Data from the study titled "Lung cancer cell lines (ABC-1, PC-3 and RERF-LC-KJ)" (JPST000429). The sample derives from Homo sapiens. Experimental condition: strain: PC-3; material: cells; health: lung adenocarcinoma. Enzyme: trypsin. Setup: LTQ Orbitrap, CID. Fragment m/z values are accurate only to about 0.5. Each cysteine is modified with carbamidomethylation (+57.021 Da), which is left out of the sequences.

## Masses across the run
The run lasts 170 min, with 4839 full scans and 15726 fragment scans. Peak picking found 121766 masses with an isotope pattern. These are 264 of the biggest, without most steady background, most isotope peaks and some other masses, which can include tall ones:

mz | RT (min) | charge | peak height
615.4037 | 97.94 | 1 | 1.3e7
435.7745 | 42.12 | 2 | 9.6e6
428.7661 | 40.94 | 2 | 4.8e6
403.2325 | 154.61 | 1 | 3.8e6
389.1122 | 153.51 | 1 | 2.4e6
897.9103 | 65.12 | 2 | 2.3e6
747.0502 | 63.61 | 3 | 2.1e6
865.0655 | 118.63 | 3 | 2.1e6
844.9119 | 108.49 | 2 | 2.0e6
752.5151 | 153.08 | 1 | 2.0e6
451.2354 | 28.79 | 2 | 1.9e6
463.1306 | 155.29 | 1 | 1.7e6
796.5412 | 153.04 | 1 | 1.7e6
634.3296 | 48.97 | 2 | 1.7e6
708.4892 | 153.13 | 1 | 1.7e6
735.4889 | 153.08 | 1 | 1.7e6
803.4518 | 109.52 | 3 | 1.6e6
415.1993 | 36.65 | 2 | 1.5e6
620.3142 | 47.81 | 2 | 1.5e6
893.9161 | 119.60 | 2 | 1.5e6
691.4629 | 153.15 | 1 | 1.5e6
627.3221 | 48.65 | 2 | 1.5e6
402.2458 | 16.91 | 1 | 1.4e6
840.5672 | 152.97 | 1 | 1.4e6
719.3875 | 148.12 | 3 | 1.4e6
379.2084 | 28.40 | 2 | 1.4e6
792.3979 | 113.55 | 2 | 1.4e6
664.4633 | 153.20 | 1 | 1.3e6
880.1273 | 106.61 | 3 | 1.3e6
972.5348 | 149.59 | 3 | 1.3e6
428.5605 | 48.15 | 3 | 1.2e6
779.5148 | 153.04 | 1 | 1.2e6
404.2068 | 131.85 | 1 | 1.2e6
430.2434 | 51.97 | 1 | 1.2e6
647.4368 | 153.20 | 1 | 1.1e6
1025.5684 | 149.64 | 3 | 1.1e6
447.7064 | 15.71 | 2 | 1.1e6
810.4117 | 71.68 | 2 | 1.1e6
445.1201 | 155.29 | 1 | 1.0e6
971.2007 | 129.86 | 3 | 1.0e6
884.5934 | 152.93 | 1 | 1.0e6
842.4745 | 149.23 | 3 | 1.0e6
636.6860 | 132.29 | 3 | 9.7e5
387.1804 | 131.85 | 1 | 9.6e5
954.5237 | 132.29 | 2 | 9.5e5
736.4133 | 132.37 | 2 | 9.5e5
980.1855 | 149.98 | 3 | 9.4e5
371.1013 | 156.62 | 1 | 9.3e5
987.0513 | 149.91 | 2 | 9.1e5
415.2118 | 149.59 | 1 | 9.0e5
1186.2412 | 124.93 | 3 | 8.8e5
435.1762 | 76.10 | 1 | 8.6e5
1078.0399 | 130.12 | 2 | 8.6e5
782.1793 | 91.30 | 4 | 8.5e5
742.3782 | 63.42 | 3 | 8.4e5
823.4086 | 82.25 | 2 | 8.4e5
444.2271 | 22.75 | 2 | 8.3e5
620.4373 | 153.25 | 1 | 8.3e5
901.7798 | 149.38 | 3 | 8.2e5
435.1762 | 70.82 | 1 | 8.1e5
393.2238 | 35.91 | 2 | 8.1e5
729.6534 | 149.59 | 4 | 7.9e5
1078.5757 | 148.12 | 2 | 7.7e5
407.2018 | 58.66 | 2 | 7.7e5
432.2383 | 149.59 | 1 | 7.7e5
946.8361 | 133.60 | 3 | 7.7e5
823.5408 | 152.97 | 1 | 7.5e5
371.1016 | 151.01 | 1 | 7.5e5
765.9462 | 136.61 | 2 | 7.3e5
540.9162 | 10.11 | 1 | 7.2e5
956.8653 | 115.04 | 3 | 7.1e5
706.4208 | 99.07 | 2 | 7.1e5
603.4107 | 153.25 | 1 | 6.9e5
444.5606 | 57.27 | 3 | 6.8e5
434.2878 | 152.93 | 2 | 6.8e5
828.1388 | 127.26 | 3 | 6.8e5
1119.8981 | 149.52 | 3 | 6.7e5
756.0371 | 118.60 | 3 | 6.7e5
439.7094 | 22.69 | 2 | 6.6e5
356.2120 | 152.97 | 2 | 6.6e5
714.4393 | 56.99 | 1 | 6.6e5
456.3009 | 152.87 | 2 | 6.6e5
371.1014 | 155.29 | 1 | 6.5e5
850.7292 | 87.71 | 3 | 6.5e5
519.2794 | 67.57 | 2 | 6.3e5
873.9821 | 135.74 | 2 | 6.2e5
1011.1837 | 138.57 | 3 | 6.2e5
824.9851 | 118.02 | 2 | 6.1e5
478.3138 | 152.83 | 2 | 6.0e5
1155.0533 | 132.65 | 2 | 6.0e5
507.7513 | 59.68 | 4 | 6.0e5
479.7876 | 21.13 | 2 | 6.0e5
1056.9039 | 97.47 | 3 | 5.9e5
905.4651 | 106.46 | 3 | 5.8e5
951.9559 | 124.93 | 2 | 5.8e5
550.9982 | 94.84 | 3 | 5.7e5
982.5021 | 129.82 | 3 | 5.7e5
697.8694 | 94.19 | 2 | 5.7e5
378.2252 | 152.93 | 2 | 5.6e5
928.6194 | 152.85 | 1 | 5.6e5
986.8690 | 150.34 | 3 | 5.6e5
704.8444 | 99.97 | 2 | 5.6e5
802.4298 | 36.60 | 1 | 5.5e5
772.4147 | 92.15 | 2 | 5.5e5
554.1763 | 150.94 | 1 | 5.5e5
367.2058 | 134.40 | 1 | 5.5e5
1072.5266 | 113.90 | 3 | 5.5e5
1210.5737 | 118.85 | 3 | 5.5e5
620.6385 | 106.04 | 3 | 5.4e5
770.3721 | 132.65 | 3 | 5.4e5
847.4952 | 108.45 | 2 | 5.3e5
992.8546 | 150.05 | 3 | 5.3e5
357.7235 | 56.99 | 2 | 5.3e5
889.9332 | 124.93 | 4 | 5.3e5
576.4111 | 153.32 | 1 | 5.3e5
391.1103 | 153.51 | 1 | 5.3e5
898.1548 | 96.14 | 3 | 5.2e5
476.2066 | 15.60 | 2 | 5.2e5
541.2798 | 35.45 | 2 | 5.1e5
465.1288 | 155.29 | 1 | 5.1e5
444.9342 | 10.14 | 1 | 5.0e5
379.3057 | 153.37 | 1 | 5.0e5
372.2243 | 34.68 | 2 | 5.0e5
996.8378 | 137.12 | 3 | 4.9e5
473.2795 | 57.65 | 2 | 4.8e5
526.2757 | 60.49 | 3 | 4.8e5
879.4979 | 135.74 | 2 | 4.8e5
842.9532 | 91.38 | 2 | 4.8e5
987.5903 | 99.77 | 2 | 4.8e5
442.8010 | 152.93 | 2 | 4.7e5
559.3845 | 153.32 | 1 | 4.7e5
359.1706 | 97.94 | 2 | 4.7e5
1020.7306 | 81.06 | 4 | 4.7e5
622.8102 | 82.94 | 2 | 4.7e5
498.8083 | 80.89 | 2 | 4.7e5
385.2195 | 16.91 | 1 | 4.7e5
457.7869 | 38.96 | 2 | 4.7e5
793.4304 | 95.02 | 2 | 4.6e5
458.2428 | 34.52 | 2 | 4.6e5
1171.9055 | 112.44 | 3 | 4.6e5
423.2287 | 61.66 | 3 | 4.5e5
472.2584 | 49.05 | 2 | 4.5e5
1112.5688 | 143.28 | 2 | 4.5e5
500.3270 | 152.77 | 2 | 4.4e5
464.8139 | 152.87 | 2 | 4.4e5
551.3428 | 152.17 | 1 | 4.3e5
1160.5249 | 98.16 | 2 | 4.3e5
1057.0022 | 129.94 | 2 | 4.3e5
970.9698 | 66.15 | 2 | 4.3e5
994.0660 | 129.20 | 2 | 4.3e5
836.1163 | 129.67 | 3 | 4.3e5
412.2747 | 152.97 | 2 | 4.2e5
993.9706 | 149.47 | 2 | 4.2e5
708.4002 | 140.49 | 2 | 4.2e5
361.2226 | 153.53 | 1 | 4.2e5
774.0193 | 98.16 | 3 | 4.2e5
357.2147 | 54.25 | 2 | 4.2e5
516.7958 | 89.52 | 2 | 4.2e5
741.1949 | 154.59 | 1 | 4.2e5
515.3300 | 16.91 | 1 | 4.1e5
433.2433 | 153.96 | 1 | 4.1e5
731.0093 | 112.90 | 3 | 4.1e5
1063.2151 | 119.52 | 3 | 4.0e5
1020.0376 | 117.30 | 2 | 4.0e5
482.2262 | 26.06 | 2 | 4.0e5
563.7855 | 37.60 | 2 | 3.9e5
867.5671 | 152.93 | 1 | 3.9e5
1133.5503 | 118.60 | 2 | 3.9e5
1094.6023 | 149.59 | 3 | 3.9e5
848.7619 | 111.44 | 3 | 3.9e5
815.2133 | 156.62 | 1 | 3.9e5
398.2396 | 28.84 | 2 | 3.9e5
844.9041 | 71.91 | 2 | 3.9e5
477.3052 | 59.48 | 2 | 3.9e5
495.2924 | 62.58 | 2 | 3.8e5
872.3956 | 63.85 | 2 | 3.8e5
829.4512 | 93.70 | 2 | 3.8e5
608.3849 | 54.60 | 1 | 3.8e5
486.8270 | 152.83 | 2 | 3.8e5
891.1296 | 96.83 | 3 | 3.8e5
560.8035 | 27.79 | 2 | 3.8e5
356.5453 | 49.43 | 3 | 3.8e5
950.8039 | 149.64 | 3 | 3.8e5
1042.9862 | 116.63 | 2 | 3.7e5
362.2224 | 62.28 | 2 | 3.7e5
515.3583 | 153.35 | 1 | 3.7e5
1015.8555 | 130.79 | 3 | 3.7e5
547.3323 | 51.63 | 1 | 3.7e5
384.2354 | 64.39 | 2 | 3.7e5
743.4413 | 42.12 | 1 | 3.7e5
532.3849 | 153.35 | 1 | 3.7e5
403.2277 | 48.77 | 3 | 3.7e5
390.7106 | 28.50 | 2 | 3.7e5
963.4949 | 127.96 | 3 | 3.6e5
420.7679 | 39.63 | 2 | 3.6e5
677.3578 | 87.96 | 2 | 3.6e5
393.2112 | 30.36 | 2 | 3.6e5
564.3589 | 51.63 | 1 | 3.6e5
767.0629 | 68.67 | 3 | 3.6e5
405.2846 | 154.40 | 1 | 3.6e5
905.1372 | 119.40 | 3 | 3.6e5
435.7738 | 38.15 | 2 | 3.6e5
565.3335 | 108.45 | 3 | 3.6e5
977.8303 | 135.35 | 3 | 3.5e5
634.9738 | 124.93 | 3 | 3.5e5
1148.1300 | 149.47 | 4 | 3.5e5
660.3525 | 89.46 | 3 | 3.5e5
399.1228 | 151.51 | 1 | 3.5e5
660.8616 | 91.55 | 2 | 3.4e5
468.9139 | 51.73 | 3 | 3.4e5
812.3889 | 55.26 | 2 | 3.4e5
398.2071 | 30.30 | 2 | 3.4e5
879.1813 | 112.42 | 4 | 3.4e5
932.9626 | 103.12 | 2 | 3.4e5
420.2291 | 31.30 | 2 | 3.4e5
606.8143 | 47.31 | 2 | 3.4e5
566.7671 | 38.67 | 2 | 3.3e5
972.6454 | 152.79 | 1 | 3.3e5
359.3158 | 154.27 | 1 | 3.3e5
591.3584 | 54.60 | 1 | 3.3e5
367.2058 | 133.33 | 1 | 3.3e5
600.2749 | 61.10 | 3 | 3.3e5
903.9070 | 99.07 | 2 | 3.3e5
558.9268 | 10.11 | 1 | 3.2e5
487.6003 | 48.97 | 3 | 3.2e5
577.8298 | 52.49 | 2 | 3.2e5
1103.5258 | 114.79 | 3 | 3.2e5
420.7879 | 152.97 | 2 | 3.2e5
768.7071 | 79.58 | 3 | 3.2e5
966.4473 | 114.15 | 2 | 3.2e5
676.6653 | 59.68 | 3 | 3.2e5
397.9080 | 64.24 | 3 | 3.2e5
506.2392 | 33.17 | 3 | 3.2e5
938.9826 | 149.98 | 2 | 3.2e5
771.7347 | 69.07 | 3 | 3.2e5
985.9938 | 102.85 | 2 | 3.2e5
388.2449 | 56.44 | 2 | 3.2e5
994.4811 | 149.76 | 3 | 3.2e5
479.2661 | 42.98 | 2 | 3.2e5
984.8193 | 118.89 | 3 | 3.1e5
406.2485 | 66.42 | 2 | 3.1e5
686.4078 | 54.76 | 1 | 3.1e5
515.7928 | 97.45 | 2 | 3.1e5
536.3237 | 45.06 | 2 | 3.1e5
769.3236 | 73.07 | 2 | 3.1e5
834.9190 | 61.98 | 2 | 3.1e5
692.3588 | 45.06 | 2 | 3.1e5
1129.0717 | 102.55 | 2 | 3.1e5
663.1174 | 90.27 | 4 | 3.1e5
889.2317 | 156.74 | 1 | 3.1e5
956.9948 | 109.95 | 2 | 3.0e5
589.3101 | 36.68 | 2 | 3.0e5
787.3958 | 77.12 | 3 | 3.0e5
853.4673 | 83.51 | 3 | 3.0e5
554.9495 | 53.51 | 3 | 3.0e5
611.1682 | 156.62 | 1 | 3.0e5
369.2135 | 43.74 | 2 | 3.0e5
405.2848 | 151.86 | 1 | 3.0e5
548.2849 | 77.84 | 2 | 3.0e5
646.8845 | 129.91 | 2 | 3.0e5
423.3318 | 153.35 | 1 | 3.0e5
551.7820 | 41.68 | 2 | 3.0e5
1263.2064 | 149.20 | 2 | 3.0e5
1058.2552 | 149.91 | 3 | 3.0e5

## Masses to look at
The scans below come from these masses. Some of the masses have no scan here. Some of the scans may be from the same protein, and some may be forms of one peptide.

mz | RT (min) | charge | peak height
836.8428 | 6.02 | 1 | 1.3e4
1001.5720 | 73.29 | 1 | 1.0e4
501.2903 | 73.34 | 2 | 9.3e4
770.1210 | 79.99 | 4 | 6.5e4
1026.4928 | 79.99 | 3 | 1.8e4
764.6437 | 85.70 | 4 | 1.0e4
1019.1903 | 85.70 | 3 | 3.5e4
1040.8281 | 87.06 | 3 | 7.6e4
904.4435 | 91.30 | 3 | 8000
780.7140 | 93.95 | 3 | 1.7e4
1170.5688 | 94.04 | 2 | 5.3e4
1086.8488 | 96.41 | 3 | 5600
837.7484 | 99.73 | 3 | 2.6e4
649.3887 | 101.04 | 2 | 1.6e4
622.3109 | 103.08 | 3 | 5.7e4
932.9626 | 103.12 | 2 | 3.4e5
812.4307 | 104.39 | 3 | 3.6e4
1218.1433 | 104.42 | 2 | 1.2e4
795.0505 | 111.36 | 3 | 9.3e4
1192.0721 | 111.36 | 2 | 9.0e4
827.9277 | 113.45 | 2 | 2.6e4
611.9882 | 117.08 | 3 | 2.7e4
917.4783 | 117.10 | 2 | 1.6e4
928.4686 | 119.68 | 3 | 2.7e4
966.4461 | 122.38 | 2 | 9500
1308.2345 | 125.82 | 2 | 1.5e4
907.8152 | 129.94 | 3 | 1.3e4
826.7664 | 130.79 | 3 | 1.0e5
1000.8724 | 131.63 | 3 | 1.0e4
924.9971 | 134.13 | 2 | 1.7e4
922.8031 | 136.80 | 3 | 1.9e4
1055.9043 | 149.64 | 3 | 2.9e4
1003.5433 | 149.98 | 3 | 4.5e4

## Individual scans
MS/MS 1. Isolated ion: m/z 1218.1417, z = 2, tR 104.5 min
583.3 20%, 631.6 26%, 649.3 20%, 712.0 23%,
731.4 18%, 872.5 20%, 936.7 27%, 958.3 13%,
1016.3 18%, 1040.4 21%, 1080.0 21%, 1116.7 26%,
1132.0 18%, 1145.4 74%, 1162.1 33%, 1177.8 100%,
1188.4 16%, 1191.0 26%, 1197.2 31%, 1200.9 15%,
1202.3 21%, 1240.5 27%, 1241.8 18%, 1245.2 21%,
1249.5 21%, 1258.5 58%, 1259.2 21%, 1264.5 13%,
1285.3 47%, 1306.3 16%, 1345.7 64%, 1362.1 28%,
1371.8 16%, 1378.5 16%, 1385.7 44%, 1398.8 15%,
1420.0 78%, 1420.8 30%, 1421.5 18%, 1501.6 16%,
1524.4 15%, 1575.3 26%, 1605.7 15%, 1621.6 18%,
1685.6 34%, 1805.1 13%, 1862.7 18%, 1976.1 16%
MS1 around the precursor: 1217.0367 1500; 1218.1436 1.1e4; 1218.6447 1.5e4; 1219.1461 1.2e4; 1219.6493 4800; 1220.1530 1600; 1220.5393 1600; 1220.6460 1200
Fragment matches: 872.5: y7; 1016.3: b10; 1145.4: b11; 1162.1: y21++; 1177.8: y10; 1258.5: b12; 1345.7: b13; 1398.8: b14-H2O; 1420.0: y12; 1420.8: y12 isotope; 1605.7: y14; 1976.1: y18
Proposed peptides:
- LFAQLAGEDAEISAFELQTILR, 90%
From: Calpain-2 catalytic subunit (CAPN2, P17655)

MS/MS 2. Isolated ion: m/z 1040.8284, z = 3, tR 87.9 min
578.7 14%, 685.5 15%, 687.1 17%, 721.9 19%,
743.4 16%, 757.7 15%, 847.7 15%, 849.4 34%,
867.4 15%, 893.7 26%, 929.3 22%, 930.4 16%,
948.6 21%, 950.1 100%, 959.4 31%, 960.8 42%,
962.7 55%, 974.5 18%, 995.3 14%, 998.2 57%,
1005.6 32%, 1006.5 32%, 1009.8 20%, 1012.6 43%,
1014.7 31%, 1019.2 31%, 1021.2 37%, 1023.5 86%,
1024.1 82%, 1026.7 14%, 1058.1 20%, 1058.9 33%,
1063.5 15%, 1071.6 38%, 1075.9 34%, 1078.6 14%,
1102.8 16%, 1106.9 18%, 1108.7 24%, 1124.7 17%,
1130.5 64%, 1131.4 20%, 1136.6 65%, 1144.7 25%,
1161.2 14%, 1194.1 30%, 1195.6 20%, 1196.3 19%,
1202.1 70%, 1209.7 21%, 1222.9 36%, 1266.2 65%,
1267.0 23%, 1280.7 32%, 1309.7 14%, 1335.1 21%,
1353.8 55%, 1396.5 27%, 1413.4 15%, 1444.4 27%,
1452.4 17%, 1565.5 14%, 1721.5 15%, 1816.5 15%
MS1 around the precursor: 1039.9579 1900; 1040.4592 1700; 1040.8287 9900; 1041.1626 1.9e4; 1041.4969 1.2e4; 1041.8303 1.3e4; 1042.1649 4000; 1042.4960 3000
Fragment matches: 849.4: y9; 893.7: b15++; 950.1: b16++; 962.7: y10; 1014.7: b17-H2O++; 1021.2: y19++; 1023.5: b17++; 1075.9: y11; 1130.5: y21++; 1136.6: b19++; 1202.1: b20++; 1222.9: y12; 1266.2: b22++; 1309.7: b23++; 1353.8: y25++; 1452.4: b26++
Proposed peptides:
- [Carbamyl]-EELFQGDAFHQSDTHIFIIMGASGDLAK, 30%
From: Glucose-6-phosphate 1-dehydrogenase (G6PD, P11413), if the peptide is right

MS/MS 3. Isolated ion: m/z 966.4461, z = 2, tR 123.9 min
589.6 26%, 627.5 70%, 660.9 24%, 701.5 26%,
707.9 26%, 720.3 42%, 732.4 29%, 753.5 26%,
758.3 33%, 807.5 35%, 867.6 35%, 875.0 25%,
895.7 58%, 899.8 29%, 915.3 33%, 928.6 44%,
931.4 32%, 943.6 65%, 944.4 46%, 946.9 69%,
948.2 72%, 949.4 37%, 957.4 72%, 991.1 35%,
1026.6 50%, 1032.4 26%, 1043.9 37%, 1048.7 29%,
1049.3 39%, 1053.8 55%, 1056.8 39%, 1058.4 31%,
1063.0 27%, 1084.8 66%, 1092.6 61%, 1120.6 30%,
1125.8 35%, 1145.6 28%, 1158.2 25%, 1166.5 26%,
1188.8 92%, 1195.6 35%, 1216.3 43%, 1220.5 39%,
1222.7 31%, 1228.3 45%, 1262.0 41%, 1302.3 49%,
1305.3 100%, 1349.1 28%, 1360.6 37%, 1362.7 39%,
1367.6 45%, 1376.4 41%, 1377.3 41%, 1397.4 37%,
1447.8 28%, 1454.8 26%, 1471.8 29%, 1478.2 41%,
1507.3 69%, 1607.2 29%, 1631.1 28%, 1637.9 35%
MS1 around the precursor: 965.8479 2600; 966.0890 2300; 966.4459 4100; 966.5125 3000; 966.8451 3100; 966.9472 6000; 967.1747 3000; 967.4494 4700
Fragment matches: -
Proposed peptides: no confident match

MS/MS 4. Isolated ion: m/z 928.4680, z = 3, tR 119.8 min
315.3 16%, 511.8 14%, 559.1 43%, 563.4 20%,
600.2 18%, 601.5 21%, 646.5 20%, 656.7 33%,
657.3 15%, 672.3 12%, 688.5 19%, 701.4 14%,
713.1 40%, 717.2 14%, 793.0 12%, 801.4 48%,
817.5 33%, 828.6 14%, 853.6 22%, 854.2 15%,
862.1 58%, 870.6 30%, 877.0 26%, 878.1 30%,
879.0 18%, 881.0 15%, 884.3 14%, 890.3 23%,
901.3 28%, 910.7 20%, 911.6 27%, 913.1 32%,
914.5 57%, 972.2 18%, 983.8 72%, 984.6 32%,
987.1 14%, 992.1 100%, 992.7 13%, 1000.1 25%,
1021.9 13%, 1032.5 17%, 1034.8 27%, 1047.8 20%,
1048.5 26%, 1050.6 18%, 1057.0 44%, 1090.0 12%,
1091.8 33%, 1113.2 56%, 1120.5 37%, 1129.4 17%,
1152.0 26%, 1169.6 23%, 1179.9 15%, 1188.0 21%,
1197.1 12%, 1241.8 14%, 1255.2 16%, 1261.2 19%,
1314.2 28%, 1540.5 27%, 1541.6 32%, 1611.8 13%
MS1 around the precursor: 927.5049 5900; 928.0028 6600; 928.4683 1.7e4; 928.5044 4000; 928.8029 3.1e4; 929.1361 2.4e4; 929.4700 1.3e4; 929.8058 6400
Fragment matches: 315.3: b3; 559.1: b5; 601.5: y5; 672.3: b6; 688.5: y6; 713.1: y12++; 801.4: b7; 817.5: y7; 862.1: b15++; 878.1: y15++; 914.5: b8; 992.1: y17++; 1048.5: b18++; 1057.0: y18++; 1091.8: b19++; 1113.2: y19++; 1169.6: y20++; 1314.2: y23++
Proposed peptides:
- [Carbamyl]-ITGMLLEIDNSELLHMLESPESLR, 90%
From: Polyadenylate-binding protein 1 (PABPC1, P11940) (or a close relative)

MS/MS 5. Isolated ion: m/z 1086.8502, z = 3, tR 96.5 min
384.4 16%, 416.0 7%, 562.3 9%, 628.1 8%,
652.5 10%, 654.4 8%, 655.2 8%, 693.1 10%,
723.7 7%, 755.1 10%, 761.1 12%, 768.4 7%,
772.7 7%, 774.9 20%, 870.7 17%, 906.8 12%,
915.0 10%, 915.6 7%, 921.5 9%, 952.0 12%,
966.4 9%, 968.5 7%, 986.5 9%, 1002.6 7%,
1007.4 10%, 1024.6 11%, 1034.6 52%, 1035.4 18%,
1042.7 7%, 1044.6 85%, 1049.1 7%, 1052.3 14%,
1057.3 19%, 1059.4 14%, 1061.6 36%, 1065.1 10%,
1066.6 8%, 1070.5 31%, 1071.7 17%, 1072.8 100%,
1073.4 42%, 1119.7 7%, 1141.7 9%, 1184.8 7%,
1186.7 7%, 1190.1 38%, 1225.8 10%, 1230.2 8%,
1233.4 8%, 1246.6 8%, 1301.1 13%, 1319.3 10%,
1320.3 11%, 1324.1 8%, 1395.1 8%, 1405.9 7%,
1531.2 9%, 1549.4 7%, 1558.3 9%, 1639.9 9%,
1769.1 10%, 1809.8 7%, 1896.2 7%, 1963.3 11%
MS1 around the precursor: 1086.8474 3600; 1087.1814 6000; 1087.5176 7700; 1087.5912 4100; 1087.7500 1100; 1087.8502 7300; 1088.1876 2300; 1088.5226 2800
Fragment matches: -
Proposed peptides: unassigned

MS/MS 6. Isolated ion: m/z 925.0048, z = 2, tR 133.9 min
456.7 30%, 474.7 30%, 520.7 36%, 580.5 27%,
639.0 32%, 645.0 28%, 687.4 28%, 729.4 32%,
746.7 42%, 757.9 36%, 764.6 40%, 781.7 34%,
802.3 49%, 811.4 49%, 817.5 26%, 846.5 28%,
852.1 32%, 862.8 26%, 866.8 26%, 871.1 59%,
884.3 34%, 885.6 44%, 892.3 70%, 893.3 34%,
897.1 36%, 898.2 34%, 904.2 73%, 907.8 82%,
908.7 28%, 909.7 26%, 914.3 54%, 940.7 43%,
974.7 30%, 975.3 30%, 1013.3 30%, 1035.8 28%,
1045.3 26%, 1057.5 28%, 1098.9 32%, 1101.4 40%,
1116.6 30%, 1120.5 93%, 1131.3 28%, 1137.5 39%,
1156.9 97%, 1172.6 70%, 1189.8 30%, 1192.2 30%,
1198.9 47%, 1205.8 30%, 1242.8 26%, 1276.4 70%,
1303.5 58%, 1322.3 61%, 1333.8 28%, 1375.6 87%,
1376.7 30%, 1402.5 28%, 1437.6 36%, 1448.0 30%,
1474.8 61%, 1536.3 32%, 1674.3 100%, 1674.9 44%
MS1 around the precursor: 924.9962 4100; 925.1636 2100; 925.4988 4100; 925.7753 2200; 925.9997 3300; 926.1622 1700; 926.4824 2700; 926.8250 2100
Fragment matches: -
Proposed peptides: no peptide assigned

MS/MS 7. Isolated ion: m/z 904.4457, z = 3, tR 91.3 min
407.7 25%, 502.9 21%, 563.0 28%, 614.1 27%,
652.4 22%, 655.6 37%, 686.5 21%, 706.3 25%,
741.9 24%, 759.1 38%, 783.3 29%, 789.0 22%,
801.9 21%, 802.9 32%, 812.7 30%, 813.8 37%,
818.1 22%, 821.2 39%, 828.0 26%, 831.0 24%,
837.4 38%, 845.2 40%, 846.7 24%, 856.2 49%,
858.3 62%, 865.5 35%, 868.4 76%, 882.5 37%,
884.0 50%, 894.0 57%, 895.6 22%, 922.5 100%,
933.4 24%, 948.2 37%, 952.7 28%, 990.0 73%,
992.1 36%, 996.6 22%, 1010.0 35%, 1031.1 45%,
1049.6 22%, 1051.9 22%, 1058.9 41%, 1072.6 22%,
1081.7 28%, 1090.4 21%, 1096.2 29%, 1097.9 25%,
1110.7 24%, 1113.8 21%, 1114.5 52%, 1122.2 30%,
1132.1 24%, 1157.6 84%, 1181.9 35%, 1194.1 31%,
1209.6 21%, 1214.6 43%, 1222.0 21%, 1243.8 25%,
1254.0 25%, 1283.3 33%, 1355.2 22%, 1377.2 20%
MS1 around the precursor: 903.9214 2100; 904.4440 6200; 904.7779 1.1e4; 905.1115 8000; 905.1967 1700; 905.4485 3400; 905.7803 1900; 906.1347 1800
Fragment matches: 858.3: b19++; 868.4: b10; 894.0: y17++ or b20++; 922.5: y18++; 996.6: y9; 1072.6: b12; 1114.5: y23++; 1157.6: y24++; 1283.3: b27++
Proposed peptides:
- [Carbamyl]-LGALSGAAALGFASYGAHGAQFPDAYGK, 40%
From: Transmembrane protein 256 (TMEM256, Q8N2U0), if the peptide is right

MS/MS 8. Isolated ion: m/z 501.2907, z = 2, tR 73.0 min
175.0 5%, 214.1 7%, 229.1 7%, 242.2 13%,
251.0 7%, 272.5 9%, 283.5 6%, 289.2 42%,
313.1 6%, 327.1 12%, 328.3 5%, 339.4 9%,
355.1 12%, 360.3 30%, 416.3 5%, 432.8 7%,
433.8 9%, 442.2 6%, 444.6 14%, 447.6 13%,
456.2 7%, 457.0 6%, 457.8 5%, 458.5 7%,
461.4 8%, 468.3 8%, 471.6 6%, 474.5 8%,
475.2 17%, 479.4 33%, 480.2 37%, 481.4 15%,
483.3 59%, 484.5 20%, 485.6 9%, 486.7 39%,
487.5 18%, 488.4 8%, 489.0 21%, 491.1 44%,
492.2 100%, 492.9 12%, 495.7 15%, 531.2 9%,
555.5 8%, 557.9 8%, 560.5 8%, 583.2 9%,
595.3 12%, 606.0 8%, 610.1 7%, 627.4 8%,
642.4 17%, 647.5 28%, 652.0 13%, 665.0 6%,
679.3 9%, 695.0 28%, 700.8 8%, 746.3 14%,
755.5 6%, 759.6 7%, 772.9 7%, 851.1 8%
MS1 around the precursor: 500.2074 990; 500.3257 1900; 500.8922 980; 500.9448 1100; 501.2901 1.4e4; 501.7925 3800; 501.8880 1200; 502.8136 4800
Fragment matches: 175.0: y1; 289.2: y3; 355.1: b3; 360.3: y4; 442.2: b4; 492.2: parent-H2O++; 555.5: b5; 560.5: y6; 642.4: b6; 647.5: y7; 746.3: y8
Proposed peptides:
- [Carbamyl]-VLVSLSAGGR, 85%
From: Annexin A4 (ANXA4, P09525)

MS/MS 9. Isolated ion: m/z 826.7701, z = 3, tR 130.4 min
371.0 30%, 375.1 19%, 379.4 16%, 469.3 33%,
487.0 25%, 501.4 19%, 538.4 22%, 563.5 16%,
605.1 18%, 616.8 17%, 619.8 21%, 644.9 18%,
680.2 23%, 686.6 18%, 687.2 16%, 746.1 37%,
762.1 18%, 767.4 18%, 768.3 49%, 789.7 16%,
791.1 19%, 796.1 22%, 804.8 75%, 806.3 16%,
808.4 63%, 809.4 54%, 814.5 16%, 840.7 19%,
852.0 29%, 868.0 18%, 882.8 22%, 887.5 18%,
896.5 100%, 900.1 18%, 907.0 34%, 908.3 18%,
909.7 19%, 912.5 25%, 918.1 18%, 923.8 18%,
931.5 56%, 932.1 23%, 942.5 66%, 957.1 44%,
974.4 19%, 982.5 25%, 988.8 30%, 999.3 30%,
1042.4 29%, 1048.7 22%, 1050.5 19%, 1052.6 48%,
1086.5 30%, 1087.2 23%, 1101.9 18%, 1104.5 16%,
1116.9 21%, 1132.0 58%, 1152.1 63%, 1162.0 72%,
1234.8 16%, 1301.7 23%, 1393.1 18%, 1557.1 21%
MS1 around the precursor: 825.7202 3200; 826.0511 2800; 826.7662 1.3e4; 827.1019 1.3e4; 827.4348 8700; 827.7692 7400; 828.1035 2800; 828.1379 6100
Fragment matches: -
Proposed peptides: not identified

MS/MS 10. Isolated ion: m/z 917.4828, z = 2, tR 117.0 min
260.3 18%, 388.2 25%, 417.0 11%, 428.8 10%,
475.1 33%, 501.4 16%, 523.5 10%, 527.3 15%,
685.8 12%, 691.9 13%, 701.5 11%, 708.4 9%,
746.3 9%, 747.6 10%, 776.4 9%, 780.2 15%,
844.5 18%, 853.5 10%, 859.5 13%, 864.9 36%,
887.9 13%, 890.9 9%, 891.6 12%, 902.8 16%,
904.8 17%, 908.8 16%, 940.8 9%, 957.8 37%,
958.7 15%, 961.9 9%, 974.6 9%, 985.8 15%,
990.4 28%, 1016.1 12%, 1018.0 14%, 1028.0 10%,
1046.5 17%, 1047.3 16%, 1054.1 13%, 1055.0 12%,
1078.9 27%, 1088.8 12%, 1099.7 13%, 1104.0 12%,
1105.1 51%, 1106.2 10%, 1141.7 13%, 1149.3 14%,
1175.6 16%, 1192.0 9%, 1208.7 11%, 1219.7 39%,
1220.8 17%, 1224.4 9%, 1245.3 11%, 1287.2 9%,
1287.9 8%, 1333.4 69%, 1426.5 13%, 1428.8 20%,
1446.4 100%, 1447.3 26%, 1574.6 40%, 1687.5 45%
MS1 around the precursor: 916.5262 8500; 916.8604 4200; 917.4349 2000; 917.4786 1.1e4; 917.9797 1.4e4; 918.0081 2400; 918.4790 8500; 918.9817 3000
Fragment matches: 260.3: y2; 388.2: y3; 501.4: y4; 746.3: b7; 844.5: y7; 957.8: y8; 958.7: y8 isotope; 990.4: b9; 1088.8: y9; 1219.7: y10; 1220.8: y10 isotope; 1333.4: b12; 1428.8: b13-H2O; 1574.6: b14; 1687.5: b15
Proposed peptides:
- MVVDAVMMLDDLLQLK, 99%
From: T-complex protein 1 subunit eta (CCT7, Q99832)

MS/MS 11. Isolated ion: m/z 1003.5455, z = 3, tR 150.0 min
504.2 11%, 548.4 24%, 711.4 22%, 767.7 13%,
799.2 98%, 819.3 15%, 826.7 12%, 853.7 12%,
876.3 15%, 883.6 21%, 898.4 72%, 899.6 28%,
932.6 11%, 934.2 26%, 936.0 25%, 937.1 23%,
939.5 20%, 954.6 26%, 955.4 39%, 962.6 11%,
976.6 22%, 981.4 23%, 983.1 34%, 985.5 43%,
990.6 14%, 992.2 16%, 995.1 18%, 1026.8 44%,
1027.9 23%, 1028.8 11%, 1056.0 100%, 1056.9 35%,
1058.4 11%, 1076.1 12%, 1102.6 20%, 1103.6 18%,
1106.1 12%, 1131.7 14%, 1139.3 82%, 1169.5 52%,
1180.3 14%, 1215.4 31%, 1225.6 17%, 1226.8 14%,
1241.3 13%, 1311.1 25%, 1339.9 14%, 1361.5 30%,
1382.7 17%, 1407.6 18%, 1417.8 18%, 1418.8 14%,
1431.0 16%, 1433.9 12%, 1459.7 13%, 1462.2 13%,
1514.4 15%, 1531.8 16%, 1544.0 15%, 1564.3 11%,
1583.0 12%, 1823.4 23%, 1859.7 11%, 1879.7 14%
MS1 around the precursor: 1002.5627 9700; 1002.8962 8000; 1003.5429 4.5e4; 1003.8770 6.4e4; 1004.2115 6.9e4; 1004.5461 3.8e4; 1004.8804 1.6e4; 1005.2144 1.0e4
Fragment matches: 548.4: y4; 711.4: y5; 799.2: b8; 898.4: b9; 899.6: b9 isotope; 936.0: y15++; 955.4: b10; 983.1: y16-H2O++; 985.5: b19++; 992.2: y16++; 1056.0: y18++; 1139.3: b12; 1169.5: y21++; 1339.9: y24++; 1361.5: b25++; 1417.8: y26++ or b26++
Proposed peptides:
- [Carbamyl]-MVGQVLGAVGALPEIFTELEISYFLLR, 40%
From: Eukaryotic translation initiation factor 2 subunit 3 (EIF2S3, P41091), if the peptide is right

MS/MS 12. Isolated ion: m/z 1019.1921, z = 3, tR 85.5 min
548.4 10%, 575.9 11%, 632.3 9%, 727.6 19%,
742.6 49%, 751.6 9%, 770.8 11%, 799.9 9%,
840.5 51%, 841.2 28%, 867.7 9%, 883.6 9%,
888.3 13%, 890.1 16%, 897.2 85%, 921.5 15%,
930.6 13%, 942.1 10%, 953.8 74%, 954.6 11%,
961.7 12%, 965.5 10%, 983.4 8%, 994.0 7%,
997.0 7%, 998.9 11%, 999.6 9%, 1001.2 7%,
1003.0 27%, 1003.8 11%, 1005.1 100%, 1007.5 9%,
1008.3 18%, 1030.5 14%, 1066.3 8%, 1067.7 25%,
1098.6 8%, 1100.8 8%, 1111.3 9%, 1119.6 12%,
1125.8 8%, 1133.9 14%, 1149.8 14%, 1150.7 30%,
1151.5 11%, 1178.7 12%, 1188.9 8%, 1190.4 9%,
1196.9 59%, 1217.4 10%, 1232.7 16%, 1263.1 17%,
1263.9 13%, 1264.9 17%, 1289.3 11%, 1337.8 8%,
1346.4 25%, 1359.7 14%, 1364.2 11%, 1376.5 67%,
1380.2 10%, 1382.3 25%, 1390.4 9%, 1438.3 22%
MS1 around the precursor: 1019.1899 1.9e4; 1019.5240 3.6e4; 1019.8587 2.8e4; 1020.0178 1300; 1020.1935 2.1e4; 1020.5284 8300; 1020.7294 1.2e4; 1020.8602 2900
Fragment matches: 632.3: b11++; 841.2: y13++; 953.8: y15++; 1149.8: b10; 1364.2: y22++; 1376.5: b23++
Proposed peptides:
- DTLTKPHPCVLLKLYSDEQWVEVER, 90%
From: Copine-6 (CPNE6, O95741)

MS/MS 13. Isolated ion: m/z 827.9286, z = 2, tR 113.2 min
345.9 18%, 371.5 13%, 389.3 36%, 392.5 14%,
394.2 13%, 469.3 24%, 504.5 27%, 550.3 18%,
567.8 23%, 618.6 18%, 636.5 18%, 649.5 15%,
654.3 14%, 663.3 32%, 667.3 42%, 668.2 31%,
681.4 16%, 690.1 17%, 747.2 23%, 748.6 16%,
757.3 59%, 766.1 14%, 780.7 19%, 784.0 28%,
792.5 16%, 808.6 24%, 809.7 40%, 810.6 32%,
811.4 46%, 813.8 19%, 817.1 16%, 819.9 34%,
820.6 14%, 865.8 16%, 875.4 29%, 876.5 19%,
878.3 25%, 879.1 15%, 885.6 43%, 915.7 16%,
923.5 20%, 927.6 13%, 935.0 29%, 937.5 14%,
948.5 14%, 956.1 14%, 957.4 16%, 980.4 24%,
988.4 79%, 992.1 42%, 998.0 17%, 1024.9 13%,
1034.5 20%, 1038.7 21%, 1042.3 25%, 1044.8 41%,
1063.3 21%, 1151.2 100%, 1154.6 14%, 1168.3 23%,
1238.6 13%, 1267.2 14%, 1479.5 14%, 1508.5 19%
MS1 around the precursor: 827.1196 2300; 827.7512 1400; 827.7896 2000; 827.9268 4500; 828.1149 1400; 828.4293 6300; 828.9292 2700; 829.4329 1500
Fragment matches: 345.9: b4; 389.3: y3; 663.3: b7; 667.3: y5; 875.4: b9; 876.5: b9 isotope; 988.4: b10; 1238.6: y10
Proposed peptides:
- [Carbamyl]-GMGGAFVLVLYDEIK, 45%
- [Carbamyl]-GMGGAFVLVLYDELK, 45%
Mass alone cannot separate the I and L versions.
From: ADP/ATP translocase 2 (SLC25A5, P05141) (or a close relative)

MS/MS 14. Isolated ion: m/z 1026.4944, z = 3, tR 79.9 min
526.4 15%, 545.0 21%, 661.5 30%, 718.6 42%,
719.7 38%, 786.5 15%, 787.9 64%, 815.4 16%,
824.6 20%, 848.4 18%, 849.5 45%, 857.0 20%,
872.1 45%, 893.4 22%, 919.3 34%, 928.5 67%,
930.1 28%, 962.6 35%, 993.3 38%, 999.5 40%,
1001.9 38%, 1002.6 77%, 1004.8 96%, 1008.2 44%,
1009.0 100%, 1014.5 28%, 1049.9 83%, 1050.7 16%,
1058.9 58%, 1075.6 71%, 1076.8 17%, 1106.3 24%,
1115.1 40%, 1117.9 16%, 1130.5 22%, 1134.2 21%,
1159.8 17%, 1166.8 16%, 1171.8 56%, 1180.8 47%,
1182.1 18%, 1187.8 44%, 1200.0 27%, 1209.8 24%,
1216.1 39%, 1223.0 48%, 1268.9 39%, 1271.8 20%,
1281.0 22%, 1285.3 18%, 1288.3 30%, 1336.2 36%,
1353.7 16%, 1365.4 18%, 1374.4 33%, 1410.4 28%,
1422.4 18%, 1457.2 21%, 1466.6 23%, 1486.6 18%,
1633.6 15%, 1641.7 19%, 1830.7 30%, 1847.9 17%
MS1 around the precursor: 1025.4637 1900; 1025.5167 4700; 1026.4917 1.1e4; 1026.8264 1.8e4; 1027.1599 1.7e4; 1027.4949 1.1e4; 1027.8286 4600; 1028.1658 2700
Fragment matches: 661.5: y7; 718.6: y8; 787.9: y15++ or b20+++; 849.5: y9; 872.1: b15++; 928.5: b16++; 962.6: y10; 1001.9: b17++; 1058.9: b18++; 1075.6: y11; 1106.3: b19-H2O++; 1115.1: b19++; 1130.5: y21++; 1180.8: b20++; 1187.8: y22++; 1216.1: y23++; 1223.0: y12; 1288.3: b23++; 1353.7: y25++; 1365.4: b25-H2O++; 1374.4: b25++; 1410.4: y26++; 1466.6: b27++
Proposed peptides:
- EELFQGDAFHQSDTHIFIIMGASGDLAK, 99%
From: Glucose-6-phosphate 1-dehydrogenase (G6PD, P11413)

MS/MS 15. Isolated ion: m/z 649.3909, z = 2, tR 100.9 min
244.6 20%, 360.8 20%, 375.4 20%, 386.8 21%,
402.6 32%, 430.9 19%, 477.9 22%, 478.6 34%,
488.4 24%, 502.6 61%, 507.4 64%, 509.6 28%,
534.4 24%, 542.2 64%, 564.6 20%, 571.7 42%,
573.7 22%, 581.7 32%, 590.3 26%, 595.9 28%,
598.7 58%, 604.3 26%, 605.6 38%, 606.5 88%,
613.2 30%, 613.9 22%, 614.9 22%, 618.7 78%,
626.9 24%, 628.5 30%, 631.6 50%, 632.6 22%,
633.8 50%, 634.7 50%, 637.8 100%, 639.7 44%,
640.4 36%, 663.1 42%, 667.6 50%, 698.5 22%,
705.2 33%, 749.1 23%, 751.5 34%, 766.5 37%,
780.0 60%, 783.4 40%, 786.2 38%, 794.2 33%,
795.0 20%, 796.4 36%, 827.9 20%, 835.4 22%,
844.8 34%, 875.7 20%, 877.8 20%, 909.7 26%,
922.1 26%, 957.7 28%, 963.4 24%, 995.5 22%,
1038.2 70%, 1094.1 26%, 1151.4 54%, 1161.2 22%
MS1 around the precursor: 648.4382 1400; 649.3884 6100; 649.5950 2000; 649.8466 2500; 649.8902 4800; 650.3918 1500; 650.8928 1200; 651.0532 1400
Fragment matches: 571.7: y10++; 631.6: y5; 632.6: y5 isotope; 640.4: parent-H2O++; 667.6: b6; 796.4: b7; 844.8: y7; 909.7: b8; 957.7: y8
Proposed peptides:
- [Carbamyl]-IALLNVELELK, 90%
From: T-complex protein 1 subunit eta (CCT7, Q99832)

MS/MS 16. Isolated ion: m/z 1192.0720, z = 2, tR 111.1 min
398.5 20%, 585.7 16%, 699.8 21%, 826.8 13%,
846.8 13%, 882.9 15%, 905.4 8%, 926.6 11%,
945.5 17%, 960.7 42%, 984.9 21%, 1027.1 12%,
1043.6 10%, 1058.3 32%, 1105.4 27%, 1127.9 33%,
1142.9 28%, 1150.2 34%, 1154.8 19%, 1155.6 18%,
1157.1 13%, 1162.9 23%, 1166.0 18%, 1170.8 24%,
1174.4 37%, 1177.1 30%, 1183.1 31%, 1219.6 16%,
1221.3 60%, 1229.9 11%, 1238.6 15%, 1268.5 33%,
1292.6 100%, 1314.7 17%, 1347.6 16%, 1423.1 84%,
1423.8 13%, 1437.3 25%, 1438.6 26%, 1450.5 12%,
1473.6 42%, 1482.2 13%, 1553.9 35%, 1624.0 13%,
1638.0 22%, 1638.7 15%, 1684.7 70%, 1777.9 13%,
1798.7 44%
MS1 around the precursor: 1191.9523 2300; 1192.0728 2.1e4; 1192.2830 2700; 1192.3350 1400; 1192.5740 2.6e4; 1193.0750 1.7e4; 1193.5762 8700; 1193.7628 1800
Fragment matches: 585.7: y5; 945.5: b8; 960.7: y8; 984.9: y17++; 1058.3: b9; 1183.1: parent-H2O++; 1221.3: b10; 1292.6: b11; 1423.8: b12; 1438.6: y12; 1553.9: y13; 1684.7: b14; 1798.7: b15
Proposed peptides:
- [Carbamyl]-GWEVVESDLYAMNFNPIISR, 90%
From: NAD(P)H dehydrogenase [quinone] 1 (NQO1, P15559)

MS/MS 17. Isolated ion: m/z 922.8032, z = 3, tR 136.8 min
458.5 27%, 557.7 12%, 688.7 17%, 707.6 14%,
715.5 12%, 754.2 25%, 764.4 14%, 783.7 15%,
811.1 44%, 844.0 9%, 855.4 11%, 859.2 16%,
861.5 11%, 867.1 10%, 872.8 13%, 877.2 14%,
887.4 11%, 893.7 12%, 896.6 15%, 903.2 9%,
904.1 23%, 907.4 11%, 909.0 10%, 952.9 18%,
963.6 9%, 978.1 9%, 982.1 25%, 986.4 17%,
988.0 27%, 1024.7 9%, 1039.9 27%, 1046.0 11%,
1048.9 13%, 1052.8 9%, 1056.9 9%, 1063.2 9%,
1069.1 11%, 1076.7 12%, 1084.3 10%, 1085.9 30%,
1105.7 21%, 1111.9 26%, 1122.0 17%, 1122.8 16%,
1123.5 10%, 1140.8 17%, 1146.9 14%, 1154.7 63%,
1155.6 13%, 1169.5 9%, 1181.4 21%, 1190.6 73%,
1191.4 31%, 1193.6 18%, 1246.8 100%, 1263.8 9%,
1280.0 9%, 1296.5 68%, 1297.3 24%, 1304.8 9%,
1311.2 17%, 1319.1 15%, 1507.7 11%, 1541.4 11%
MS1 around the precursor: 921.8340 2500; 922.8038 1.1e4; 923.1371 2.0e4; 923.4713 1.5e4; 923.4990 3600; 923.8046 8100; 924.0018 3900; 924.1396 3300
Fragment matches: 458.5: y4; 688.7: y6; 715.5: b7; 811.1: b16++; 986.4: b10; 1105.7: b21++; 1111.9: y21++; 1154.7: b22++; 1190.6: b23++; 1246.8: y24++ or b24++; 1296.5: b25++ or y25-NH3++; 1304.8: y25++; 1507.7: b15
Proposed peptides:
- [Carbamyl]-DDEAAAVALSSLIHALDDLDMVAIVR, 50%
From: X-ray repair cross-complementing protein 5 (XRCC5, P13010), if the peptide is right

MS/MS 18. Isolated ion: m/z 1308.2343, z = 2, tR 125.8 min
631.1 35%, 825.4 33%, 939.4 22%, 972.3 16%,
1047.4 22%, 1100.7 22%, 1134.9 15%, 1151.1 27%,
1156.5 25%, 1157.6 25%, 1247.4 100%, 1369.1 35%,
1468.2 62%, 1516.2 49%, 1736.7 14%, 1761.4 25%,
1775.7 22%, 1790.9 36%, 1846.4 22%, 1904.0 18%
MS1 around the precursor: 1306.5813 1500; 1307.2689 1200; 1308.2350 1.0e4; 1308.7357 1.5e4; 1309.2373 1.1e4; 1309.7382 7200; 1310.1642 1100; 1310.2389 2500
Fragment matches: 825.4: b8; 972.3: b9; 1100.7: b10; 1247.4: b11; 1369.1: y12; 1516.2: y13; 1790.9: y15; 1904.0: y16
Proposed peptides:
- LEAADLVIFQFPLQWFGVPAILK, 60%
From: NAD(P)H dehydrogenase [quinone] 1 (NQO1, P15559), if the peptide is right

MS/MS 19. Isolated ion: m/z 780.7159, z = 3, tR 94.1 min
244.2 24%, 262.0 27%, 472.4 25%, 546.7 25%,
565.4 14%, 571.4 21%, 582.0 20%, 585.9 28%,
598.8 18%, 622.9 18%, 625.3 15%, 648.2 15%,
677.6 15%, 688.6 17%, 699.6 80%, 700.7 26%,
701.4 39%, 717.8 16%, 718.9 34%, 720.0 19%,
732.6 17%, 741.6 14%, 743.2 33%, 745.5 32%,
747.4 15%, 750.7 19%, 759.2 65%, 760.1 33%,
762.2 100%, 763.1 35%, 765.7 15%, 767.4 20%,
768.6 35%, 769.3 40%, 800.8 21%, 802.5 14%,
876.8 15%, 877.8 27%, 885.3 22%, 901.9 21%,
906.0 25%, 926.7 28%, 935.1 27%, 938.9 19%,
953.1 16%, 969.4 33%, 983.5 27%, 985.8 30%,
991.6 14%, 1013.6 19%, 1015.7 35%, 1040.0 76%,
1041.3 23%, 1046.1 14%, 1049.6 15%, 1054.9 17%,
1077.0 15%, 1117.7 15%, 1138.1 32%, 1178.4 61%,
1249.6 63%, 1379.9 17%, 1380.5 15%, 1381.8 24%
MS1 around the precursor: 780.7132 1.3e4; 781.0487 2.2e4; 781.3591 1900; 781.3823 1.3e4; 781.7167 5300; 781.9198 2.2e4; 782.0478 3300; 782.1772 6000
Fragment matches: 244.2: b2; 262.0: y2; 472.4: b4; 571.4: b5; 582.0: y10++; 625.3: b11++; 699.6: y6; 700.7: y6 isotope; 935.1: y16++; 983.5: b17++; 1015.7: b9; 1040.0: b18++; 1249.6: b11
Proposed peptides:
- GWEVVESDLYAMNFNPIISR, 99%
From: NAD(P)H dehydrogenase [quinone] 1 (NQO1, P15559)

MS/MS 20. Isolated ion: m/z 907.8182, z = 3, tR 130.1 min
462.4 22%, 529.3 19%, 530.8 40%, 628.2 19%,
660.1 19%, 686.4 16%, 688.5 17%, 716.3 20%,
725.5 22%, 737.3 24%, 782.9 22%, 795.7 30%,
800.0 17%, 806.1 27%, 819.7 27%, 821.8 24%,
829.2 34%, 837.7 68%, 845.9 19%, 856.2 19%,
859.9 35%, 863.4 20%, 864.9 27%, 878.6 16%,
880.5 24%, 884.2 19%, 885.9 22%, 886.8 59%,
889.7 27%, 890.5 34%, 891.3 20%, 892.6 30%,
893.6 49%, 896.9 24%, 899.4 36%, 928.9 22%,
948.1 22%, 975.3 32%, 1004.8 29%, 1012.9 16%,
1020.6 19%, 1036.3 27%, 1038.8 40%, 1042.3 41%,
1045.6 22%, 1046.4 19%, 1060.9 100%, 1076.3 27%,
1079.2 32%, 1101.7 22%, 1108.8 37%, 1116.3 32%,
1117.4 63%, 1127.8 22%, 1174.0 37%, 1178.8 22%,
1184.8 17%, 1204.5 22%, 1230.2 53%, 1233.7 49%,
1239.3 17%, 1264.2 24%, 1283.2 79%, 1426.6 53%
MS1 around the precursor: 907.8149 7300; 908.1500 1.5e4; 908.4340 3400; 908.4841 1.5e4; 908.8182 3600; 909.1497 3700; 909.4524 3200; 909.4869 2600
Fragment matches: 782.9: b14++; 829.2: y7; 1004.8: b18++; 1060.9: b19++; 1101.7: y20++; 1108.8: b20-H2O++; 1117.4: b20++; 1174.0: b21++; 1233.7: y22++; 1283.2: y23++; 1426.6: b13
Proposed peptides:
- [Carbamyl]-IVTYPGELLLQGVHDDVDIILLQD, 35%
From: Costars family protein ABRACL (ABRACL, Q9P1F3), if the peptide is right

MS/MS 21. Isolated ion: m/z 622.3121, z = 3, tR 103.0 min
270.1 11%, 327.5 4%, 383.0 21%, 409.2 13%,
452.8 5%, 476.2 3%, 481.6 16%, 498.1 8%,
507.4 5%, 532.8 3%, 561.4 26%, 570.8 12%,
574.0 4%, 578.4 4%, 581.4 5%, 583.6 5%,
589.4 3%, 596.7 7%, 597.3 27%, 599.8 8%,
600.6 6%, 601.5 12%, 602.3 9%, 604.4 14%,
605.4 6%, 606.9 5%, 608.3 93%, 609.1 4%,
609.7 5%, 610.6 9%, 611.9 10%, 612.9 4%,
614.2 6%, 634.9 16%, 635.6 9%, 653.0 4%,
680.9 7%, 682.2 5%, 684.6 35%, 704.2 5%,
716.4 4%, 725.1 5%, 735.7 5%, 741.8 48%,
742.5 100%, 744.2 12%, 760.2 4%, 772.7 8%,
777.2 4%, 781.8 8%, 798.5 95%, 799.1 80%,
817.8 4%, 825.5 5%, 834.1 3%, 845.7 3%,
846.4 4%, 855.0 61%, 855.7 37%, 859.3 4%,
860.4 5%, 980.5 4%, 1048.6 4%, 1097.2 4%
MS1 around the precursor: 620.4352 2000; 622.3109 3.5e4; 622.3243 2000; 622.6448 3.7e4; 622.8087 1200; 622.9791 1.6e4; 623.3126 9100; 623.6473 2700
Fragment matches: 270.1: b2; 383.0: b3; 409.2: y6++; 481.6: y8++ or b8++; 498.1: b4; 561.4: y9++; 597.3: b5; 634.9: y10++; 684.6: y11++; 741.8: y12++; 744.2: b6; 798.5: y13++; 799.1: y6-H2O; 855.0: y14++
Proposed peptides:
- [Carbamyl]-LILDVFCGSQMHFVR, 90%
From: Glucose-6-phosphate 1-dehydrogenase (G6PD, P11413)

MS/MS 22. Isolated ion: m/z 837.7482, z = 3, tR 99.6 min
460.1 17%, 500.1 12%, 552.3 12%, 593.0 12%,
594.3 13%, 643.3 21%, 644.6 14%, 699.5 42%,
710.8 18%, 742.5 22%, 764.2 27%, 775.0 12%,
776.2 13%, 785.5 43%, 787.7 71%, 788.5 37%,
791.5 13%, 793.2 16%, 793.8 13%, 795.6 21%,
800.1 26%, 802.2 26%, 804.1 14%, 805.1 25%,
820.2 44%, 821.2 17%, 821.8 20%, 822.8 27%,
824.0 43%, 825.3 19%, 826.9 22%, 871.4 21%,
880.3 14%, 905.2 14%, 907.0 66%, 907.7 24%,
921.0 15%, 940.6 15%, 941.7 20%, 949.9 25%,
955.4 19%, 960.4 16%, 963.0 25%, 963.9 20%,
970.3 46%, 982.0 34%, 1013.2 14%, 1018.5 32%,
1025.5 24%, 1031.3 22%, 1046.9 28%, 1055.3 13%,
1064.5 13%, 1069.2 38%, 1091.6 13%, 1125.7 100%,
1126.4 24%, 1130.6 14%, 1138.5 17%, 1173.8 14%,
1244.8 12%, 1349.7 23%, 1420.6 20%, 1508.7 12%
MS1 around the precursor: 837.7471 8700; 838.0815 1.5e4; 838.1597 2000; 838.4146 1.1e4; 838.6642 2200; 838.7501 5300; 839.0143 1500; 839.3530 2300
Relative to scan 19, the neutral mass is about 171.10 Da heavier. Shared peaks include scan 19's y6. Shifted by that mass, divided by the ion's charge: scan 19's b4 to 643.3 (b5 here), b5 to 742.5 (b6 here), b11 to 1420.6 (b12 here), b17++ to 1069.2 (b18++ here), b18++ to 1125.7 (b19++ here).
Fragment matches: 594.3: b10++; 643.3: b5; 699.5: y6; 742.5: b6; 871.4: b7; 907.0: b15++; 940.6: b8-H2O; 1069.2: b18++; 1091.6: y9; 1125.7: b19++; 1349.7: b11; 1420.6: b12
Proposed peptides:
- [Carbamyl]-KGWEVVESDLYAMNFNPIISR, 70%
From: NAD(P)H dehydrogenase [quinone] 1 (NQO1, P15559), if the peptide is right

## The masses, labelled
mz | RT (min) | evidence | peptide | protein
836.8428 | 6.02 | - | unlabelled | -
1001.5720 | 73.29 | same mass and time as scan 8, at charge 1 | [Carbamyl]-VLVSLSAGGR | ANXA4
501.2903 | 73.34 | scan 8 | [Carbamyl]-VLVSLSAGGR | ANXA4
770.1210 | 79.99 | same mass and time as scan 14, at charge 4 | EELFQGDAFHQSDTHIFIIMGASGDLAK | G6PD
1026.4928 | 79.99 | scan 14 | EELFQGDAFHQSDTHIFIIMGASGDLAK | G6PD
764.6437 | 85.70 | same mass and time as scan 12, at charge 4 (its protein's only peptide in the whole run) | DTLTKPHPCVLLKLYSDEQWVEVER | CPNE6 (rests on one peptide)
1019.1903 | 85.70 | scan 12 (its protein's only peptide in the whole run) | DTLTKPHPCVLLKLYSDEQWVEVER | CPNE6 (rests on one peptide)
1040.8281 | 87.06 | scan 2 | [Carbamyl]-EELFQGDAFHQSDTHIFIIMGASGDLAK (only a guess) | G6PD, if the peptide is right
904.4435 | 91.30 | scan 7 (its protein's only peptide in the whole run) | [Carbamyl]-LGALSGAAALGFASYGAHGAQFPDAYGK (only a guess) | TMEM256, if the peptide is right (rests on one peptide)
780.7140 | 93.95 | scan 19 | GWEVVESDLYAMNFNPIISR | NQO1
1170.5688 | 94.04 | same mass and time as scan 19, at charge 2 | GWEVVESDLYAMNFNPIISR | NQO1
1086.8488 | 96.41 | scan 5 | unlabelled | -
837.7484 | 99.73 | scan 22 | [Carbamyl]-KGWEVVESDLYAMNFNPIISR (uncertain) | NQO1, if the peptide is right
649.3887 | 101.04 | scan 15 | [Carbamyl]-IALLNVELELK | CCT7
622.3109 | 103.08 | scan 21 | [Carbamyl]-LILDVFCGSQMHFVR | G6PD
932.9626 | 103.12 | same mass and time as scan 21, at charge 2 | [Carbamyl]-LILDVFCGSQMHFVR | G6PD
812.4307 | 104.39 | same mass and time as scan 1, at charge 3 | LFAQLAGEDAEISAFELQTILR | CAPN2
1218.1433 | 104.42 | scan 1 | LFAQLAGEDAEISAFELQTILR | CAPN2
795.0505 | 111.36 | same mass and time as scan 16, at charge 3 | [Carbamyl]-GWEVVESDLYAMNFNPIISR | NQO1
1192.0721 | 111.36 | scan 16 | [Carbamyl]-GWEVVESDLYAMNFNPIISR | NQO1
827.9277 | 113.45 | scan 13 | [Carbamyl]-GMGGAFVLVLYDEIK (I or L uncertain) | SLC25A5 (or a close relative)
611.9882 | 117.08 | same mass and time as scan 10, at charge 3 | MVVDAVMMLDDLLQLK | CCT7
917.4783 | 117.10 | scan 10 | MVVDAVMMLDDLLQLK | CCT7
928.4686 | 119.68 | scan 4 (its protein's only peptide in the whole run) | [Carbamyl]-ITGMLLEIDNSELLHMLESPESLR | PABPC1 (or a close relative) (rests on one peptide)
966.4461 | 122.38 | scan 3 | unlabelled | -
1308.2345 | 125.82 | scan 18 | LEAADLVIFQFPLQWFGVPAILK (uncertain) | NQO1, if the peptide is right
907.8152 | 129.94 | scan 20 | [Carbamyl]-IVTYPGELLLQGVHDDVDIILLQD (only a guess) | ABRACL, if the peptide is right
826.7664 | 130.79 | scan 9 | unlabelled | -
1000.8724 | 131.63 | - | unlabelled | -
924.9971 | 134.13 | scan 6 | unlabelled | -
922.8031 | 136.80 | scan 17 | [Carbamyl]-DDEAAAVALSSLIHALDDLDMVAIVR (uncertain) | XRCC5, if the peptide is right
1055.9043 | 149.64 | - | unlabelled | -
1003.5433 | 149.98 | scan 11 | [Carbamyl]-MVGQVLGAVGALPEIFTELEISYFLLR (only a guess) | EIF2S3, if the peptide is right

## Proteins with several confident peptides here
- Scans 10 and 15: 2 peptides of T-complex protein 1 subunit eta (CCT7, Q99832). These scans cover residues 178-193 and 237-247 of its 543 residues.
- Scans 14 and 21: 2 peptides of Glucose-6-phosphate 1-dehydrogenase (G6PD, P11413). These scans cover residues 18-45 and 440-454 of its 515 residues. Scan 2 may belong here too.